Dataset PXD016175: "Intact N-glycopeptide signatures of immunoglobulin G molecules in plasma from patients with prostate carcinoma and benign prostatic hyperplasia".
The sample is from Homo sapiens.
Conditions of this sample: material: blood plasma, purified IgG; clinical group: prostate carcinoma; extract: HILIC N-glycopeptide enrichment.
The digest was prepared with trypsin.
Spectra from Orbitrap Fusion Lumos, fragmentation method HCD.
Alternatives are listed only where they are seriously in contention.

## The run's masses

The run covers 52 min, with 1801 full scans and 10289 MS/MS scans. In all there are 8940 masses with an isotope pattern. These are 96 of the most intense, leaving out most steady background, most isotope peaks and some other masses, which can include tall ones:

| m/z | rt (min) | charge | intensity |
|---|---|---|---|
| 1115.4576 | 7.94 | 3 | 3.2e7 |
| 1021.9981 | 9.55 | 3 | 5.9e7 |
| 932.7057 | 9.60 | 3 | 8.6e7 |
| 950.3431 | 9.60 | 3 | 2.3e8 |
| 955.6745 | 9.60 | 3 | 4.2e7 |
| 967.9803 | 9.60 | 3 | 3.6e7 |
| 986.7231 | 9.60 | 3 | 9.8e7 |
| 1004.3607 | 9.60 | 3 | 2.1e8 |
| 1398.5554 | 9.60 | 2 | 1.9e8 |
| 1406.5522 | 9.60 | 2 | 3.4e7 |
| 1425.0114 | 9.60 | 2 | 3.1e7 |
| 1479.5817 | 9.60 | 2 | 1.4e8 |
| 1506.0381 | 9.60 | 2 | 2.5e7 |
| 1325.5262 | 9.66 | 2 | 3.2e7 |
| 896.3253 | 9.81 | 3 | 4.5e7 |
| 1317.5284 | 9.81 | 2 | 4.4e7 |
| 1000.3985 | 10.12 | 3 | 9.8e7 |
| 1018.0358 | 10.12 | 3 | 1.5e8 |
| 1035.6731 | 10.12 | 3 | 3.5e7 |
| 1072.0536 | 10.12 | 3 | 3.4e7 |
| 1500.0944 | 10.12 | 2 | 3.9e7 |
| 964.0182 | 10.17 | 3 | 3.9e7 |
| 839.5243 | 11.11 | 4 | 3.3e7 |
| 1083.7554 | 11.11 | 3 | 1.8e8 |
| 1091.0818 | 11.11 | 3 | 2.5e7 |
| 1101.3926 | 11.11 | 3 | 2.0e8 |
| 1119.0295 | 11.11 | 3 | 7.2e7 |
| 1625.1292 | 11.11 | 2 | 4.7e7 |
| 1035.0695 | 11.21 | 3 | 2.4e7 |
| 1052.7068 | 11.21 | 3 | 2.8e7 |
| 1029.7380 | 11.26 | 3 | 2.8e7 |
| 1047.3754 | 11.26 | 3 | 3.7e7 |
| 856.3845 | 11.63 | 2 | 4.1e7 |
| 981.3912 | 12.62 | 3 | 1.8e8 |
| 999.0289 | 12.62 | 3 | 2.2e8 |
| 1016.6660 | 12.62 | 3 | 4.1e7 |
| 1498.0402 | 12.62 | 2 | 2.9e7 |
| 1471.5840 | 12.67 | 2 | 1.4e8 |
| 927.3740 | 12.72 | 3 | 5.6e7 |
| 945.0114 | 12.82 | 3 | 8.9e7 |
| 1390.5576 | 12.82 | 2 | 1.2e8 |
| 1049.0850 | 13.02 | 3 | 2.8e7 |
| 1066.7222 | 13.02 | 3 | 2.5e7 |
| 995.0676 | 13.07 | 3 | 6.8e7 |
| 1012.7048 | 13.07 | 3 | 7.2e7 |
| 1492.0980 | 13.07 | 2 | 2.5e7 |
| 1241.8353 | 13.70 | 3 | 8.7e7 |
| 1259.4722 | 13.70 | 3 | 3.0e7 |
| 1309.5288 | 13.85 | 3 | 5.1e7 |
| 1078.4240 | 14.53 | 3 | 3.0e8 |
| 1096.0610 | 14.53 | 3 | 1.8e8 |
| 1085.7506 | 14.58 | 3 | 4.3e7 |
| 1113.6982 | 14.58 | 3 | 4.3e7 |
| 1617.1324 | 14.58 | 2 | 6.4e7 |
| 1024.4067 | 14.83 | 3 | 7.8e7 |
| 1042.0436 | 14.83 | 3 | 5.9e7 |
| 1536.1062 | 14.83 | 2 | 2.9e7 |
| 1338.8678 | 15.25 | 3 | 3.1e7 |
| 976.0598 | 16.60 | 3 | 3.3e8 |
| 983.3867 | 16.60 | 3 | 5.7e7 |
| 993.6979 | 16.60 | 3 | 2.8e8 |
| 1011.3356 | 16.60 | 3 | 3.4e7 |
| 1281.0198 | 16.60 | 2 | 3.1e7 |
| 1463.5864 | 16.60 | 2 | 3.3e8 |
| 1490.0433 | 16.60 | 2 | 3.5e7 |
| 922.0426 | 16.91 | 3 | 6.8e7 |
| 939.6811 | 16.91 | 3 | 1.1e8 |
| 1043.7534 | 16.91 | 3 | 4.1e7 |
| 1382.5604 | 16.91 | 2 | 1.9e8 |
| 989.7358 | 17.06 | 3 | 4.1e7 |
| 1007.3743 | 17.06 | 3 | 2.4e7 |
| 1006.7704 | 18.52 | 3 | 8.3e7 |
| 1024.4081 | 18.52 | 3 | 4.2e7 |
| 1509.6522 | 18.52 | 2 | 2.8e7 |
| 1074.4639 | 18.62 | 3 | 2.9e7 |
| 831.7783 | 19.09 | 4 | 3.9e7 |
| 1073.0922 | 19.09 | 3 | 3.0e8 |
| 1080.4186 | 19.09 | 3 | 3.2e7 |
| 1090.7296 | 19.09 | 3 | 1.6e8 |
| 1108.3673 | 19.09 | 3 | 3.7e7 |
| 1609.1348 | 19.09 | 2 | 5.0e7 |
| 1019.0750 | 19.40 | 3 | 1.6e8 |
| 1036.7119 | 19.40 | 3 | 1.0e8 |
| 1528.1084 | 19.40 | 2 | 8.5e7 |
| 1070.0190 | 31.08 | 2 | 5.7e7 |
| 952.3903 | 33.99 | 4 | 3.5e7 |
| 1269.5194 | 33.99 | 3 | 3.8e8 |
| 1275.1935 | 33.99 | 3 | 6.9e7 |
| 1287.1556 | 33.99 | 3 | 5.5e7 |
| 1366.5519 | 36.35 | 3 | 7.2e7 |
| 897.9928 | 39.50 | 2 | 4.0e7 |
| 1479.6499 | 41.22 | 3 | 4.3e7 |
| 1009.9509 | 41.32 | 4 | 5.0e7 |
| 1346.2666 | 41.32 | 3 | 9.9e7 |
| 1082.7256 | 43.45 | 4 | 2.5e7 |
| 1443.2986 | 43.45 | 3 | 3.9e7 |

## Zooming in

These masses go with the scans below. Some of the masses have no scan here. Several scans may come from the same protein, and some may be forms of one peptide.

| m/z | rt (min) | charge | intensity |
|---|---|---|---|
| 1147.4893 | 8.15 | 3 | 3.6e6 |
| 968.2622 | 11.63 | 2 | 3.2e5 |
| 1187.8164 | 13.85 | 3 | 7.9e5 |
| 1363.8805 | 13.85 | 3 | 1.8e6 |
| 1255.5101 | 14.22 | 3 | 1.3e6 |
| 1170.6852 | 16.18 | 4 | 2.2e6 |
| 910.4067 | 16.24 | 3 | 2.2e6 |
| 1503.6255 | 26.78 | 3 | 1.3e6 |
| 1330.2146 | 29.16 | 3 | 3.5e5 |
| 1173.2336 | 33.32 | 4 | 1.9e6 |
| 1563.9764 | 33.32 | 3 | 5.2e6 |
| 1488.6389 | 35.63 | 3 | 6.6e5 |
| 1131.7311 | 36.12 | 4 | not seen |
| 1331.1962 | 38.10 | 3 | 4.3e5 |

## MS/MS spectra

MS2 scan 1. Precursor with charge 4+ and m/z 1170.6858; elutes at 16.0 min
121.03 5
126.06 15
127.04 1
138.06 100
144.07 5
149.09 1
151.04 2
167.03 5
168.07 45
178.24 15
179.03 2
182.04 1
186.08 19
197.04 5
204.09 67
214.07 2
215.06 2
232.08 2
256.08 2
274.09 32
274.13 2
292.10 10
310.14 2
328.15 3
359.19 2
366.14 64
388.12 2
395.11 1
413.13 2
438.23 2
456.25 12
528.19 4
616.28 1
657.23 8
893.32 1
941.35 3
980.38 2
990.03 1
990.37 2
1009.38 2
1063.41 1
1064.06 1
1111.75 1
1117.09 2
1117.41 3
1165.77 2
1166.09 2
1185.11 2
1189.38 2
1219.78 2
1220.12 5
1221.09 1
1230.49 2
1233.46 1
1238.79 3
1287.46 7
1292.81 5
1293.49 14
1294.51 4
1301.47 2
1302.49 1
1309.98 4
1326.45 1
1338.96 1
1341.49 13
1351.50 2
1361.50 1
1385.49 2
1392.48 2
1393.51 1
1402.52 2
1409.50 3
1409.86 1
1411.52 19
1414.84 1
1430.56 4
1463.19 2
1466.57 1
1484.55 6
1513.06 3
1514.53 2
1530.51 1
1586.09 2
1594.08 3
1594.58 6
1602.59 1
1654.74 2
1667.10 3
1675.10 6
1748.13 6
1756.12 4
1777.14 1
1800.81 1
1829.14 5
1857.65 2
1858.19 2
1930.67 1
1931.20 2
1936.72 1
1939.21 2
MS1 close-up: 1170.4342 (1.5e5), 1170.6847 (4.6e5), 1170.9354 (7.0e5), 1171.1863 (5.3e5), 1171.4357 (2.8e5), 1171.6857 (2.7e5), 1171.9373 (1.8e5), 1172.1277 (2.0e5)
Shortlist: {"HC(cam)DGN(HexNAc4Hex5Fuc1NeuAc1)VSSC(cam)GDHPSEGC(cam)FC(cam)PPDK selected as M+1": "fairly confident"}
Interpreted peaks:
oxonium HexNAc fragment	138.06
oxonium HexNAc fragment	144.07
oxonium HexNAc-2H2O	168.07
oxonium HexNAc-H2O	186.08
oxonium HexNAc	204.09
oxonium NeuAc-H2O	274.09
oxonium NeuAc	292.10
PPD internal	310.14
y3	359.19
oxonium HexHexNAc	366.14
b3-H2O	395.11
b3	413.13
y4-H2O	438.23
y4	456.25
oxonium Hex2HexNAc	528.19
y5	616.28
oxonium HexHexNAcNeuAc	657.23
Y1^3	941.35
y8	980.38
Y1+Fuc^3	990.03
Y1+Fuc^3+i	990.37
Y4^3	1117.09
b11	1189.38
Y0^2	1309.98
b12	1326.45
Y1^2	1411.52
y12	1430.56
Y1+Fuc^2	1484.55
Y2^2	1513.06
Y2+Fuc^2	1586.09
Y3^2	1594.08
Y3^2+i	1594.58
Y4^2	1675.10
Y5^2	1756.12
y17	1936.72

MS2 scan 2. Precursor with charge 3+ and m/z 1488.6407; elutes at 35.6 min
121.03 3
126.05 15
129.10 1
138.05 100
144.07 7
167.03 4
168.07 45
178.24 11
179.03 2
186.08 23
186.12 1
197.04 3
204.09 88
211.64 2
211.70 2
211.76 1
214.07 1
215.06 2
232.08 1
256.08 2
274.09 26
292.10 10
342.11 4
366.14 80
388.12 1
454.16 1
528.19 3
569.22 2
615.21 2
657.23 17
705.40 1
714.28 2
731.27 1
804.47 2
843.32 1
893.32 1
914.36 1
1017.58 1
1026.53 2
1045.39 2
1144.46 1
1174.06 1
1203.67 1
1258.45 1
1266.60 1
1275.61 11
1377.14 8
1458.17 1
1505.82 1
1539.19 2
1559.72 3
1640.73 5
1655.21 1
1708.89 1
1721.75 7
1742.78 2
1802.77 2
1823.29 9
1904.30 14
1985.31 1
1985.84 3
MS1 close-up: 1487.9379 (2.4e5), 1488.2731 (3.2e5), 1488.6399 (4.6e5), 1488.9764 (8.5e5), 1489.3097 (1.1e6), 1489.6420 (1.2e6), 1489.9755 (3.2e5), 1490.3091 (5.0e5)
Shortlist: {"LAGKPTHVN(HexNAc5Hex5NeuAc1)VSVVMAEVDGTC(cam)Y": "fairly confident"}
Interpreted peaks:
oxonium HexNAc fragment	138.05
oxonium HexNAc fragment	144.07
oxonium HexNAc-2H2O	168.07
oxonium HexNAc-H2O	186.08
GK internal	186.12
oxonium HexNAc	204.09
oxonium NeuAc-H2O	274.09
oxonium NeuAc	292.10
y2	342.11
oxonium HexHexNAc	366.14
oxonium Hex2HexNAc	528.19
y5	615.21
oxonium HexHexNAcNeuAc	657.23
b7	705.40
y6	714.28
b8	804.47
y7	843.32
y8	914.36
b10	1017.58
y9	1045.39
y10	1144.46
Y0^2	1174.06
b12	1203.67
Y1^2	1275.61
Y2^2	1377.14
Y3^2	1458.17
Y4^2	1539.19

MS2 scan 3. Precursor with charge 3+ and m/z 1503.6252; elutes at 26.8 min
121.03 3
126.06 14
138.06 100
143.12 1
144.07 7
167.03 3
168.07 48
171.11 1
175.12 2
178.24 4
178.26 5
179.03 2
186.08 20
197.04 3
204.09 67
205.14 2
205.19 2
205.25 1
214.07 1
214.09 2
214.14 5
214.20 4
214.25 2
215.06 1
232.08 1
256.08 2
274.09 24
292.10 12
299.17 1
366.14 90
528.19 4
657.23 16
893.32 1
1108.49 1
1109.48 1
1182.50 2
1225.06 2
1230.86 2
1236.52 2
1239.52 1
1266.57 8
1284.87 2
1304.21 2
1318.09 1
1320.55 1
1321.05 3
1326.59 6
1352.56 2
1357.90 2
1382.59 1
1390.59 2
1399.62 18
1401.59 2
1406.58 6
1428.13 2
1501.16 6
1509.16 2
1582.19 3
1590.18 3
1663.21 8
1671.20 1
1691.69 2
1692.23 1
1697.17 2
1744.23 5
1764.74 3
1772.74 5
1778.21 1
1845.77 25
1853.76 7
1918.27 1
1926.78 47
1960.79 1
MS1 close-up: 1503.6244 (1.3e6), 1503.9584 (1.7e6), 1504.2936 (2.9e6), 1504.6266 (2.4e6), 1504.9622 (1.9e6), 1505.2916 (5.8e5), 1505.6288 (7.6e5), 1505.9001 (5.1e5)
Shortlist: no reliable match

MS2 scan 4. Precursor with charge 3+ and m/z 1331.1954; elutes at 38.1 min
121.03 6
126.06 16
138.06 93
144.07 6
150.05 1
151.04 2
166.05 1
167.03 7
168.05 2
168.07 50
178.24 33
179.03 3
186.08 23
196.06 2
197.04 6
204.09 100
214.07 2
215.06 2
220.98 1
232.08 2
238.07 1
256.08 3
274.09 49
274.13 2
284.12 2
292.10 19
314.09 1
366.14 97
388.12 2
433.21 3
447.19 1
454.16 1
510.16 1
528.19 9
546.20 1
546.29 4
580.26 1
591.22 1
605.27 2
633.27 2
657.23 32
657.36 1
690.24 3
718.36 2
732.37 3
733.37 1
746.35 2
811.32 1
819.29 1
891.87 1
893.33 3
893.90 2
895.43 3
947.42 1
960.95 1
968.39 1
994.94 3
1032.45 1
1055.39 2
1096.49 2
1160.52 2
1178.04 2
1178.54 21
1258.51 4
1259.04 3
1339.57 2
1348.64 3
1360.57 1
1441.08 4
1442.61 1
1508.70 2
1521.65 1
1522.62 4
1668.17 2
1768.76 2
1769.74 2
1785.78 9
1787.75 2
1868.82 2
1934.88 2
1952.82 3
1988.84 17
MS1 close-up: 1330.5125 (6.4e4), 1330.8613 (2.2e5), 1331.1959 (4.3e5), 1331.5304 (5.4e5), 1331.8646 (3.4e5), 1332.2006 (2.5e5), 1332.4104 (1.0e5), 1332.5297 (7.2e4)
Shortlist: {"N(HexNAc4Hex5NeuAc2)YC(cam)GLPGEYWLGNDK selected as M+1": "fairly confident"}
Interpreted peaks:
oxonium HexNAc fragment	138.06
oxonium HexNAc fragment	144.07
oxonium HexNAc-2H2O	168.07
oxonium HexNAc-H2O	186.08
oxonium HexNAc	204.09
oxonium NeuAc-H2O	274.09
PGE internal	284.12
oxonium NeuAc	292.10
oxonium HexHexNAc	366.14
y4	433.21
PGEY internal	447.19
oxonium Hex2HexNAc	528.19
y5	546.29
b5-NH3	591.22
oxonium HexHexNAcNeuAc	657.23
y6	732.37
PGEYWL internal	746.35
y7	895.43
Y1^2	994.94
Y2^2	1096.49
y10-H2O	1160.52
y10	1178.54
Y4^2	1258.51
Y5^2	1339.57
y12	1348.64
y13	1508.70
Y0	1785.78
Y1	1988.84

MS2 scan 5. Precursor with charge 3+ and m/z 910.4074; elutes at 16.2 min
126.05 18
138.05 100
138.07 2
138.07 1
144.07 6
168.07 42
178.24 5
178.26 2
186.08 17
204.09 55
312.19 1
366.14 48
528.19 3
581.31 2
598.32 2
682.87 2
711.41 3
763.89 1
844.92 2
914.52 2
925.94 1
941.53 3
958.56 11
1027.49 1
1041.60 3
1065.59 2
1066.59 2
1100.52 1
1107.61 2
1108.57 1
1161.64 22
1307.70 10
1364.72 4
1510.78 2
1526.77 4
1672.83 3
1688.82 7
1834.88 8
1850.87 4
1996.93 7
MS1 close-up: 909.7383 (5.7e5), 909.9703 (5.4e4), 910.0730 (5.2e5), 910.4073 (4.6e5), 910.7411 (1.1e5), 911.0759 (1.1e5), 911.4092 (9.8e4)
Shortlist: {"TPLTAN(HexNAc4Hex5Fuc1)ITK selected as M+2": "fairly confident"}
Interpreted peaks:
oxonium HexNAc fragment	138.05
oxonium HexNAc fragment	144.07
oxonium HexNAc-2H2O	168.07
oxonium HexNAc-H2O	186.08
oxonium HexNAc	204.09
b3	312.19
oxonium HexHexNAc	366.14
oxonium Hex2HexNAc	528.19
Y1^2	581.31
b6	598.32
Y2^2	682.87
b7	711.41
Y3^2	763.89
Y4^2	844.92
Y5^2	925.94
Y0	958.56
Y1	1161.64
Y1+Fuc	1307.70
Y2	1364.72
Y2+Fuc	1510.78
Y3	1526.77
Y4	1688.82
Y5	1850.87

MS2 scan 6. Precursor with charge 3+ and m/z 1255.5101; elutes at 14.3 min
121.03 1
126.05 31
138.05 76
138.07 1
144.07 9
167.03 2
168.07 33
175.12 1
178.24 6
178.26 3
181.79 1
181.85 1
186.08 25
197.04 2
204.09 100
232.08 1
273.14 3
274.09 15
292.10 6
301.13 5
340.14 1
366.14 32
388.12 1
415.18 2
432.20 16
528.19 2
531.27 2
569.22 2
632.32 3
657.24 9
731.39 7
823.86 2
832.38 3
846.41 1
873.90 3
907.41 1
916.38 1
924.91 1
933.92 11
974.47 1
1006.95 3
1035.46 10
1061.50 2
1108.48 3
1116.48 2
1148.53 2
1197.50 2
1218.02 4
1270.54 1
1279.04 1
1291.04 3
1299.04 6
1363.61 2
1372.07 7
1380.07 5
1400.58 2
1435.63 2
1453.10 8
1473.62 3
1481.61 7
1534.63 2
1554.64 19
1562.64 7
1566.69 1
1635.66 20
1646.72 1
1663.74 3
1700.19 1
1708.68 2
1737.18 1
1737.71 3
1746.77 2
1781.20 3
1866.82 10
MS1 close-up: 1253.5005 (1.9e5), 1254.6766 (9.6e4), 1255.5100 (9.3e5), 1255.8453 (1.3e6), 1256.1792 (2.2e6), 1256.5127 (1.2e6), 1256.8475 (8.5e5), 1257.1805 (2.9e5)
Shortlist: {"HYTN(HexNAc5Hex4Fuc1NeuAc1)SSQDVTVPC(cam)R": "fairly confident"}
Interpreted peaks:
oxonium HexNAc fragment	138.05
oxonium HexNAc fragment	144.07
oxonium HexNAc-2H2O	168.07
y1	175.12
oxonium HexNAc-H2O	186.08
oxonium HexNAc	204.09
a2	273.14
oxonium NeuAc-H2O	274.09
oxonium NeuAc	292.10
b2	301.13
oxonium HexHexNAc	366.14
y3-NH3	415.18
y3	432.20
oxonium Hex2HexNAc	528.19
y4	531.27
y5	632.32
oxonium HexHexNAcNeuAc	657.24
y6	731.39
Y0^2	832.38
y7	846.41
Y1^2	933.92
y8	974.47
Y1+Fuc^2	1006.95
Y2^2	1035.46
y9	1061.50
Y2+Fuc^2	1108.48
b10-NH3	1116.48
y10	1148.53
Y4^2	1197.50
y12	1363.61
Y0	1663.74
Y1	1866.82

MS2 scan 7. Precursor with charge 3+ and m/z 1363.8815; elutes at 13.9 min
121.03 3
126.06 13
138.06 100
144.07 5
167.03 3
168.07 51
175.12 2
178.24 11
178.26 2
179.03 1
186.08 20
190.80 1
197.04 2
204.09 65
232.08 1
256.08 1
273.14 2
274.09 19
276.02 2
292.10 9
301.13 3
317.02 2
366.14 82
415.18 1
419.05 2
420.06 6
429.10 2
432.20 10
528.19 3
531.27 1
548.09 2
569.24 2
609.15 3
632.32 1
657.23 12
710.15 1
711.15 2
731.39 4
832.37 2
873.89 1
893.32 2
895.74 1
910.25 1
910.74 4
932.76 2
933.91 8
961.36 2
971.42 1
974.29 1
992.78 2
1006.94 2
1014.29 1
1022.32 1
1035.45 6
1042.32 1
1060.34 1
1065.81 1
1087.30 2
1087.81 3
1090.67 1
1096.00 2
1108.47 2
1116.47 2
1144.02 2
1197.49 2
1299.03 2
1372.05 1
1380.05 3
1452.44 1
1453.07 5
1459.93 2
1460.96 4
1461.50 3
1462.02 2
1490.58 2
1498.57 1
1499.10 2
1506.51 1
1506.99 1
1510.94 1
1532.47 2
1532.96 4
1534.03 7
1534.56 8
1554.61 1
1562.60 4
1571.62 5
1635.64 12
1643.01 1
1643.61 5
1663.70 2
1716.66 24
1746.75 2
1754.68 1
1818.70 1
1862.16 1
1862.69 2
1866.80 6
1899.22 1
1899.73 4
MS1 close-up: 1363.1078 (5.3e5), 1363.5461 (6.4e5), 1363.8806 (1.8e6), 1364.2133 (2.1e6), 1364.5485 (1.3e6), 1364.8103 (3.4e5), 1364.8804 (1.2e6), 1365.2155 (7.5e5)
Shortlist: {"HYTN(HexNAc5Hex6Fuc1NeuAc1)SSQDVTVPC(cam)R selected as M+1": "fairly confident"}
Interpreted peaks:
oxonium HexNAc fragment	138.06
oxonium HexNAc fragment	144.07
oxonium HexNAc-2H2O	168.07
y1	175.12
oxonium HexNAc-H2O	186.08
oxonium HexNAc	204.09
a2	273.14
oxonium NeuAc-H2O	274.09
oxonium NeuAc	292.10
b2	301.13
oxonium HexHexNAc	366.14
y3-NH3	415.18
y3	432.20
oxonium Hex2HexNAc	528.19
y4	531.27
y5	632.32
oxonium HexHexNAcNeuAc	657.23
y6	731.39
Y0^2	832.37
Y1^2	933.91
Y1+Fuc^2	1006.94
Y2^2	1035.45
b10-NH3	1116.47

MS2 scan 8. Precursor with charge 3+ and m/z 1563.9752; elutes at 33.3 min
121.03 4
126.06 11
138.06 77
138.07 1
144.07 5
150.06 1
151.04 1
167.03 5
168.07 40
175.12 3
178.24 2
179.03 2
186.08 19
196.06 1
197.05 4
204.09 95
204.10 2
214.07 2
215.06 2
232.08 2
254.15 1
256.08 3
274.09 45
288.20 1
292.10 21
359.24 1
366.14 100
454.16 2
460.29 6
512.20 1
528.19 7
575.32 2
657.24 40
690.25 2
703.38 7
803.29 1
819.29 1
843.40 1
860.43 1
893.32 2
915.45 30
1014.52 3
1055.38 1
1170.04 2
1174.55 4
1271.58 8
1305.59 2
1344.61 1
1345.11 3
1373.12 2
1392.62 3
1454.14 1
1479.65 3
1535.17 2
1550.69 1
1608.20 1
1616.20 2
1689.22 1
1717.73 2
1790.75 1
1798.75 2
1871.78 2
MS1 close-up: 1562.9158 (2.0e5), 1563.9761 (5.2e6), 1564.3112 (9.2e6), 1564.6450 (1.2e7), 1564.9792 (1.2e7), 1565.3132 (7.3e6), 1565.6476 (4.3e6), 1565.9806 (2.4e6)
Shortlist: {"GLTFQQN(HexNAc4Hex5Fuc1NeuAc2)ASSMC(cam)VPDQDTAIR": "fairly confident"}
Interpreted peaks:
oxonium HexNAc fragment	138.06
oxonium HexNAc fragment	144.07
oxonium HexNAc-2H2O	168.07
y1	175.12
oxonium HexNAc-H2O	186.08
oxonium HexNAc	204.09
b3-H2O	254.15
oxonium NeuAc-H2O	274.09
y2	288.20
oxonium NeuAc	292.10
y3	359.24
oxonium HexHexNAc	366.14
y4	460.29
oxonium HexHexNAcFuc	512.20
oxonium Hex2HexNAc	528.19
y5	575.32
oxonium HexHexNAcNeuAc	657.24
y6	703.38
b8-NH3	843.40
b8	860.43
y8	915.45
y9	1014.52
Y0^2	1170.04
y10	1174.55
Y1^2	1271.58
y11	1305.59
Y1+Fuc^2	1344.61
Y1+Fuc^2+i	1345.11
Y2^2	1373.12
y12	1392.62
Y3^2	1454.14
y13	1479.65
Y4^2	1535.17
y14	1550.69
Y5^2	1616.20

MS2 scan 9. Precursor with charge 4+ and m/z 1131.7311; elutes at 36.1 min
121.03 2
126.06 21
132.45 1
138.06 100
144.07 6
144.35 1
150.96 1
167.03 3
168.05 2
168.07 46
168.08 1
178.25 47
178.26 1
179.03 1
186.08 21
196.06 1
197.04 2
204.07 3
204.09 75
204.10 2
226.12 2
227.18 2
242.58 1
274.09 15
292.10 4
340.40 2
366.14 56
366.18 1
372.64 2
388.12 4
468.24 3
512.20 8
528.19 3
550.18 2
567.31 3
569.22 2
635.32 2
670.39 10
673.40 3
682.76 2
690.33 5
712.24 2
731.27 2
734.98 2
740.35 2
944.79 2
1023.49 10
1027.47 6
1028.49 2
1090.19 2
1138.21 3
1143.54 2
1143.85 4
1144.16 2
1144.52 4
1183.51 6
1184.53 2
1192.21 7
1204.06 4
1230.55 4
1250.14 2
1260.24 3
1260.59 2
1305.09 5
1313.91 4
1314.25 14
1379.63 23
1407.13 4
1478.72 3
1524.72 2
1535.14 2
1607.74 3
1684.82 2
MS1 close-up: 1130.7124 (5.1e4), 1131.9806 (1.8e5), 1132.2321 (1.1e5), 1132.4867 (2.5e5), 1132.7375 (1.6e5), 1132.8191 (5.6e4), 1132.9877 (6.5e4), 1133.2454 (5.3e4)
Shortlist: {"NVSC(cam)PQLEVPVC(cam)PSGFQLSC(cam)K with an N-glycan of about 2118 Da, composition not settled": "fairly confident"}
Interpreted peaks:
oxonium HexNAc fragment	138.06
oxonium HexNAc fragment	144.07
oxonium HexNAc-2H2O	168.07
oxonium HexNAc-H2O	186.08
oxonium HexNAc	204.09
PQ internal	226.12
oxonium HexHexNAc	366.14
PQLE internal	468.24
oxonium HexHexNAcFuc	512.20
oxonium Hex2HexNAc	528.19
y5	635.32
y12^2	690.33
Y2+Fuc^4	740.35
y9	1023.49
b9	1027.47
y10	1183.51
Y1^2	1305.09
y12	1379.63
y13	1478.72
y14	1607.74

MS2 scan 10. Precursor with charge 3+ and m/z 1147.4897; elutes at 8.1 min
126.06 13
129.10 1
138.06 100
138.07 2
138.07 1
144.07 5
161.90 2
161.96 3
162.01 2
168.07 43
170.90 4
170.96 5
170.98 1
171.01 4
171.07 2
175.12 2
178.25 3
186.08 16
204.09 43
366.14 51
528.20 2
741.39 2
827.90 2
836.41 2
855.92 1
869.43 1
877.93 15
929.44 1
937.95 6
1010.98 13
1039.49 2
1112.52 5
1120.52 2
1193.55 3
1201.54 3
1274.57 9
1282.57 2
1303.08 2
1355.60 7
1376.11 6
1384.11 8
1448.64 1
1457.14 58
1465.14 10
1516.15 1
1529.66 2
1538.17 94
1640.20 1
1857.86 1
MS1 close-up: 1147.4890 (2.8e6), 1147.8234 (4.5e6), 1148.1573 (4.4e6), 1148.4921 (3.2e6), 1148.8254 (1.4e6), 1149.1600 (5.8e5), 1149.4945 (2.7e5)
Shortlist: no peptide assigned

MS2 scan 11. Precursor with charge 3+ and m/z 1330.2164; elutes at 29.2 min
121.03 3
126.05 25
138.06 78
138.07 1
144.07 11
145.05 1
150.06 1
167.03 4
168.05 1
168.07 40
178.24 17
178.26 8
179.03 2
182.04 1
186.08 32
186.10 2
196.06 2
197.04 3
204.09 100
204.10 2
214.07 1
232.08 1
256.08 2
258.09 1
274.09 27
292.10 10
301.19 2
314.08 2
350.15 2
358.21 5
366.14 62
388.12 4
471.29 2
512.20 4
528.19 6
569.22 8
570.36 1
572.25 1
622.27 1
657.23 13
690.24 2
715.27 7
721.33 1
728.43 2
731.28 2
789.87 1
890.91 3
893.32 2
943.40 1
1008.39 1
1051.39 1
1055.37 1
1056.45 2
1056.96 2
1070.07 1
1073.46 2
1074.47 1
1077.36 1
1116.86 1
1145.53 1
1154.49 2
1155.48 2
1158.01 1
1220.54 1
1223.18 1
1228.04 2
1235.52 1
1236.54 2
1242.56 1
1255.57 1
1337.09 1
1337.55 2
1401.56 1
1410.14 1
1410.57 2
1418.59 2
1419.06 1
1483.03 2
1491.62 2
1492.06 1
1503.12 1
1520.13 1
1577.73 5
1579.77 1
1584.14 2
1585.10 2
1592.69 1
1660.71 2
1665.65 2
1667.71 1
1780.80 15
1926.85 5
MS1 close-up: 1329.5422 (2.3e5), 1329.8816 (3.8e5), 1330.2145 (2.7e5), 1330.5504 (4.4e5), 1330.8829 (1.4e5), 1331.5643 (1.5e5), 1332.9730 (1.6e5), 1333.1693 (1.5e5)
Shortlist: {"MEAC(cam)MLNGTVIGPGK carrying about 2409 Da of N-glycan of unsettled composition, taking the precursor as the M+2 isotope peak": "fairly confident"}
Interpreted peaks:
oxonium HexNAc fragment	138.06
oxonium HexNAc fragment	144.07
oxonium HexNAc-2H2O	168.07
oxonium HexNAc-H2O	186.08
oxonium HexNAc	204.09
oxonium NeuAc-H2O	274.09
oxonium NeuAc	292.10
y3	301.19
y4	358.21
oxonium HexHexNAc	366.14
y5	471.29
oxonium HexHexNAcFuc	512.20
oxonium Hex2HexNAc	528.19
y6	570.36
oxonium HexHexNAcNeuAc	657.23
y8	728.43
Y1^2	890.91
b9	1008.39
Y4^2	1154.49
b11	1220.54
Y5^2	1235.52
Y0	1577.73
Y1	1780.80
Y1+Fuc	1926.85

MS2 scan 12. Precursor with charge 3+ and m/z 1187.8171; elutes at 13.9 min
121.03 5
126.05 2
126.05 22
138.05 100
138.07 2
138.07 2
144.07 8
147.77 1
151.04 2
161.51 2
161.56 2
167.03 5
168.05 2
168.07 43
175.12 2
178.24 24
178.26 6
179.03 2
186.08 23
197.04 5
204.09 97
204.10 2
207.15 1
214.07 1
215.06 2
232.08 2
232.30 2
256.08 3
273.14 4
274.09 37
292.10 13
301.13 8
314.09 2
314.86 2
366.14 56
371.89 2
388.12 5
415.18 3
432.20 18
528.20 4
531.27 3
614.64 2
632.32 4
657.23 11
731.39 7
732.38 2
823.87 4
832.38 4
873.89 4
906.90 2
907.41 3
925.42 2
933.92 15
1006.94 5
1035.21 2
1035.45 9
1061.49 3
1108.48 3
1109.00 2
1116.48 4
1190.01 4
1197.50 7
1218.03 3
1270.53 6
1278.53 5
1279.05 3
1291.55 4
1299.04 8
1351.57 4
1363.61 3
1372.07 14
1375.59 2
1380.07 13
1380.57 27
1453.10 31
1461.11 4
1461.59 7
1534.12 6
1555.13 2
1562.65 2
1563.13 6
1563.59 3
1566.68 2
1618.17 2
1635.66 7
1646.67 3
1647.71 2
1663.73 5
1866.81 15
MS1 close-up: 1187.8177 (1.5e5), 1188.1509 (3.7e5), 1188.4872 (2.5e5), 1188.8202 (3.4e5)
Shortlist: {"HYTN(HexNAc4Hex4Fuc1NeuAc1)SSQDVTVPC(cam)R": "fairly confident"}
Interpreted peaks:
oxonium HexNAc fragment	138.05
oxonium HexNAc fragment	144.07
oxonium HexNAc-2H2O	168.07
y1	175.12
oxonium HexNAc-H2O	186.08
oxonium HexNAc	204.09
a2	273.14
oxonium NeuAc-H2O	274.09
oxonium NeuAc	292.10
b2	301.13
oxonium HexHexNAc	366.14
y3-NH3	415.18
y3	432.20
oxonium Hex2HexNAc	528.20
y4	531.27
y5	632.32
oxonium HexHexNAcNeuAc	657.23
y6	731.39
Y0^2	832.38
Y1^2	933.92
Y1+Fuc^2	1006.94
Y2^2	1035.45
y9	1061.49
Y2+Fuc^2	1108.48
b10-NH3	1116.48
Y4^2	1197.50
Y5^2	1278.53
Y0	1663.73
Y1	1866.81

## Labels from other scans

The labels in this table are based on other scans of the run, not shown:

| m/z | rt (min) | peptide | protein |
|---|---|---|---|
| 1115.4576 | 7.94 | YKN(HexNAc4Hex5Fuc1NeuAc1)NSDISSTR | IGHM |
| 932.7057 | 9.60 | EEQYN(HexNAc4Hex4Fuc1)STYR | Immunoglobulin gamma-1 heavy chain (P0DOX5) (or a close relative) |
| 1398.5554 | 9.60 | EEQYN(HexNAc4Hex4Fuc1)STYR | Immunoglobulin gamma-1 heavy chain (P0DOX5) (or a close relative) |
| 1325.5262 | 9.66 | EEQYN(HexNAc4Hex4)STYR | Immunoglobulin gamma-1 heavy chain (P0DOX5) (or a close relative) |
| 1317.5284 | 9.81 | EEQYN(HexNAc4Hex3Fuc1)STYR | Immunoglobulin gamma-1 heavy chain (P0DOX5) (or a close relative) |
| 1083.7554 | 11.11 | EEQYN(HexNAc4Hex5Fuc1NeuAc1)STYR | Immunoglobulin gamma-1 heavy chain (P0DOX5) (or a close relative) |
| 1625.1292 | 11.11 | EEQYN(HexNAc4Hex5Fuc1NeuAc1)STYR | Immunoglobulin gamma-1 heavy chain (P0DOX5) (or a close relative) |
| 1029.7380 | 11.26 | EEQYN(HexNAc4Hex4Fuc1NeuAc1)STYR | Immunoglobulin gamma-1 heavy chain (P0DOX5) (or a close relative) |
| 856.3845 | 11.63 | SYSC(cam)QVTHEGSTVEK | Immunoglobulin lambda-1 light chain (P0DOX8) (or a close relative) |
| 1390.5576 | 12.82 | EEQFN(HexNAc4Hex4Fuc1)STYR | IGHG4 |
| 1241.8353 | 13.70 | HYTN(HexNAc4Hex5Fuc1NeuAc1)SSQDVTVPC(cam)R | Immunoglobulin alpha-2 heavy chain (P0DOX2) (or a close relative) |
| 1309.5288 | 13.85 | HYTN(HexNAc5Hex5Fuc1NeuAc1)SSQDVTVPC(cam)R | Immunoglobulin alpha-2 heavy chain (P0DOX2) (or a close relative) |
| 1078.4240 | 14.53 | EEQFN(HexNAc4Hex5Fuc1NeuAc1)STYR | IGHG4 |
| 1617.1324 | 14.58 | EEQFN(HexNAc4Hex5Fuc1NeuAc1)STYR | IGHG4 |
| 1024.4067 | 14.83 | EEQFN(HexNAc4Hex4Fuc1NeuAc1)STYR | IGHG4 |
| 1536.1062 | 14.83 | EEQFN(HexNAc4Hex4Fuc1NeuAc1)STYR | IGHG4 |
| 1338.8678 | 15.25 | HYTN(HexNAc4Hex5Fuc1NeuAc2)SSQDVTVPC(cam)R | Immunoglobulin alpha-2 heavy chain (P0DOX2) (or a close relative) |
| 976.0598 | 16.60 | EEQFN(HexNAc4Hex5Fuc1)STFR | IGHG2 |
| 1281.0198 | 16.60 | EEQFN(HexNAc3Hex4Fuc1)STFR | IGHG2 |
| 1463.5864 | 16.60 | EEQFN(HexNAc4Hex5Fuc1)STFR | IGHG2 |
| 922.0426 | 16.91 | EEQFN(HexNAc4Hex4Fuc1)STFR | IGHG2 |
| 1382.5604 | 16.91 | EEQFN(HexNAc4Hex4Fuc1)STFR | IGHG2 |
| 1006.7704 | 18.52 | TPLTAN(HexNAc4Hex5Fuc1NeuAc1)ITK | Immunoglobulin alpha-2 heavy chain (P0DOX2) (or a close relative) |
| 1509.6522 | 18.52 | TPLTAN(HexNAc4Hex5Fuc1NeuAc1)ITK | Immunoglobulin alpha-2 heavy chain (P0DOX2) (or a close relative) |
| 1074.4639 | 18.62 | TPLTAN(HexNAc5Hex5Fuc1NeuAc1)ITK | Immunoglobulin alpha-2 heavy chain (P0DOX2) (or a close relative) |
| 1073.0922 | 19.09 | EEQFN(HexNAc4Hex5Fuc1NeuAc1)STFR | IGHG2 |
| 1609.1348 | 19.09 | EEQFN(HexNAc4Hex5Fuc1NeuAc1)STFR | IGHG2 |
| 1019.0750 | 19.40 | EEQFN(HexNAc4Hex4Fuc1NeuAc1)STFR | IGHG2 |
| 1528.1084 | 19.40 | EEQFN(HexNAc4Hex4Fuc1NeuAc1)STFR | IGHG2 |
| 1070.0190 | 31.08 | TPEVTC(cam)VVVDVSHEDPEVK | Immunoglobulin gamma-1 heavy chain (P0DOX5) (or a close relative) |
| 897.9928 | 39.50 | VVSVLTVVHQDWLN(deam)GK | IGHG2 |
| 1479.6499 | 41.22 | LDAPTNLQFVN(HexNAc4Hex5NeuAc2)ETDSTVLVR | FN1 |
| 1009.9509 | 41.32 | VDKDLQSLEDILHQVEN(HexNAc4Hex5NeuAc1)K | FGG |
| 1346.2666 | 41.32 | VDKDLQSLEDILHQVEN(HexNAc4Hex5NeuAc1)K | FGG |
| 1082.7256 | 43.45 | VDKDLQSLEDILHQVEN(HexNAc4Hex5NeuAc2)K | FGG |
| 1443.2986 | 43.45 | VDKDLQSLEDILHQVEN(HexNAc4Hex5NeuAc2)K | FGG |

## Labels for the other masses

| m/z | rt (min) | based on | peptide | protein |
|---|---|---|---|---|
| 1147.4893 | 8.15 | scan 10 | unlabelled | - |
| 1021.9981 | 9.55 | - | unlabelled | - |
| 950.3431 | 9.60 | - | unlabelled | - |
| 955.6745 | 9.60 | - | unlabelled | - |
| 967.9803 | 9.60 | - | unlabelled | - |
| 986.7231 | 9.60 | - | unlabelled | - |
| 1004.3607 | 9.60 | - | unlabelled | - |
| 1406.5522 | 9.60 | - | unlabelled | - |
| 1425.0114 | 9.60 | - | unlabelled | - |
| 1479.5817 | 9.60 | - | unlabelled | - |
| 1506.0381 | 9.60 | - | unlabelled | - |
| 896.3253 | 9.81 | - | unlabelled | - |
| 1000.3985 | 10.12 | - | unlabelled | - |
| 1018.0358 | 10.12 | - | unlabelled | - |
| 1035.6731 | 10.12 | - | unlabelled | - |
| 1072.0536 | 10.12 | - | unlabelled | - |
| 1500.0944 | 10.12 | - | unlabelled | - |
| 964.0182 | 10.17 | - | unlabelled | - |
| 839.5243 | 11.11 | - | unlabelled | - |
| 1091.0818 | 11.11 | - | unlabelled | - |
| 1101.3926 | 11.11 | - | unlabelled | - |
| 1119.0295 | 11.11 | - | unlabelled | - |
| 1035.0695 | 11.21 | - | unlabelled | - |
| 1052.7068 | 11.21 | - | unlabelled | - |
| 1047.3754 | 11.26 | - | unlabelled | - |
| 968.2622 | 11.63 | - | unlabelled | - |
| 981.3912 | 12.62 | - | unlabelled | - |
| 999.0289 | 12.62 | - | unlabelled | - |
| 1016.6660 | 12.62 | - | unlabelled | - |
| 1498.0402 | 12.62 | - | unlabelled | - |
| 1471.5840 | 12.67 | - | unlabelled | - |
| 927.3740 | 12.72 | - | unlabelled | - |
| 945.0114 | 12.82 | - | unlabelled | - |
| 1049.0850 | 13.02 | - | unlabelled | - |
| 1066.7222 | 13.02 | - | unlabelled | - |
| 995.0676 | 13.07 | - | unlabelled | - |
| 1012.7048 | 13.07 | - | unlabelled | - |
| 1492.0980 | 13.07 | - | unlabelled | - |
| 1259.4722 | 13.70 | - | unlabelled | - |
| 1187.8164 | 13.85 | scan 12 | HYTN(HexNAc4Hex4Fuc1NeuAc1)SSQDVTVPC(cam)R | Immunoglobulin alpha-2 heavy chain (P0DOX2) (or a close relative) |
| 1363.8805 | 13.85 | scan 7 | HYTN(HexNAc5Hex6Fuc1NeuAc1)SSQDVTVPC(cam)R selected as M+1 | Immunoglobulin alpha-2 heavy chain (P0DOX2) (or a close relative) |
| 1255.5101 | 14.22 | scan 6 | HYTN(HexNAc5Hex4Fuc1NeuAc1)SSQDVTVPC(cam)R | Immunoglobulin alpha-2 heavy chain (P0DOX2) (or a close relative) |
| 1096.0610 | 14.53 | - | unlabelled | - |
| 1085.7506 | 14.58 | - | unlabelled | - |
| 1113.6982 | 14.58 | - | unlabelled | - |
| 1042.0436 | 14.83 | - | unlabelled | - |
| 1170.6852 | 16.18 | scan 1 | HC(cam)DGN(HexNAc4Hex5Fuc1NeuAc1)VSSC(cam)GDHPSEGC(cam)FC(cam)PPDK selected as M+1 | VWF |
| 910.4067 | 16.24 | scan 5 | TPLTAN(HexNAc4Hex5Fuc1)ITK selected as M+2 | Immunoglobulin alpha-2 heavy chain (P0DOX2) (or a close relative) |
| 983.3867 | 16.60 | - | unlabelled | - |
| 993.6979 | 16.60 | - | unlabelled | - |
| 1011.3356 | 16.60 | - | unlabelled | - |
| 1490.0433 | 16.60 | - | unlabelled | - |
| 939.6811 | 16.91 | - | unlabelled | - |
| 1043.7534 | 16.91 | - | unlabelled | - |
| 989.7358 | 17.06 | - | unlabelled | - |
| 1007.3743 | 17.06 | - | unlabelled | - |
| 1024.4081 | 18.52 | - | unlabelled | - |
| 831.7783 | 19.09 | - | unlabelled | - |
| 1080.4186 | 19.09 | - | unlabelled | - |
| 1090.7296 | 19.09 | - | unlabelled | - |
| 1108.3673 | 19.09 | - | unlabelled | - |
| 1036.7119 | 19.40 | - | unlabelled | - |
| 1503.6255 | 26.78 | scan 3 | unlabelled | - |
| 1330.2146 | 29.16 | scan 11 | MEAC(cam)MLNGTVIGPGK, glycosylated (about 2409 Da of glycan, composition uncertain), taking the precursor as the M+2 isotope peak | VWF |
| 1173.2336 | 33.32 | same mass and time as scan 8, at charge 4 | GLTFQQN(HexNAc4Hex5Fuc1NeuAc2)ASSMC(cam)VPDQDTAIR | IGHM (or a close relative) |
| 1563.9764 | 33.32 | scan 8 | GLTFQQN(HexNAc4Hex5Fuc1NeuAc2)ASSMC(cam)VPDQDTAIR | IGHM (or a close relative) |
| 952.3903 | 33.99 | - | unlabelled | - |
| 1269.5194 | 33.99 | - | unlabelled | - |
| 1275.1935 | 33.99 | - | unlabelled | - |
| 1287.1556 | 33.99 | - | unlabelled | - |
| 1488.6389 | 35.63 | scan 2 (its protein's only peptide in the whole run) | LAGKPTHVN(HexNAc5Hex5NeuAc1)VSVVMAEVDGTC(cam)Y | IGHA1 (rests on one peptide) |
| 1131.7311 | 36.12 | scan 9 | NVSC(cam)PQLEVPVC(cam)PSGFQLSC(cam)K, glycosylated (about 2118 Da of glycan, composition uncertain) | VWF |
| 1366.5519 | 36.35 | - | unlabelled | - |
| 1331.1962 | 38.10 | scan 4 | N(HexNAc4Hex5NeuAc2)YC(cam)GLPGEYWLGNDK selected as M+1 | FGB |

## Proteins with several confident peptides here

- Scans 1, 9 and 11: 3 peptides of von Willebrand factor (VWF, P04275). These scans cover residues 2219-2241, 2546-2566 and 2579-2593 of its 2813 residues.
- Scans 5, 6, 7 and 12: 2 peptides of Immunoglobulin alpha-2 heavy chain (P0DOX2). These scans cover residues 204-217 and 315-323 of its 455 residues. Each could also come from a close relative.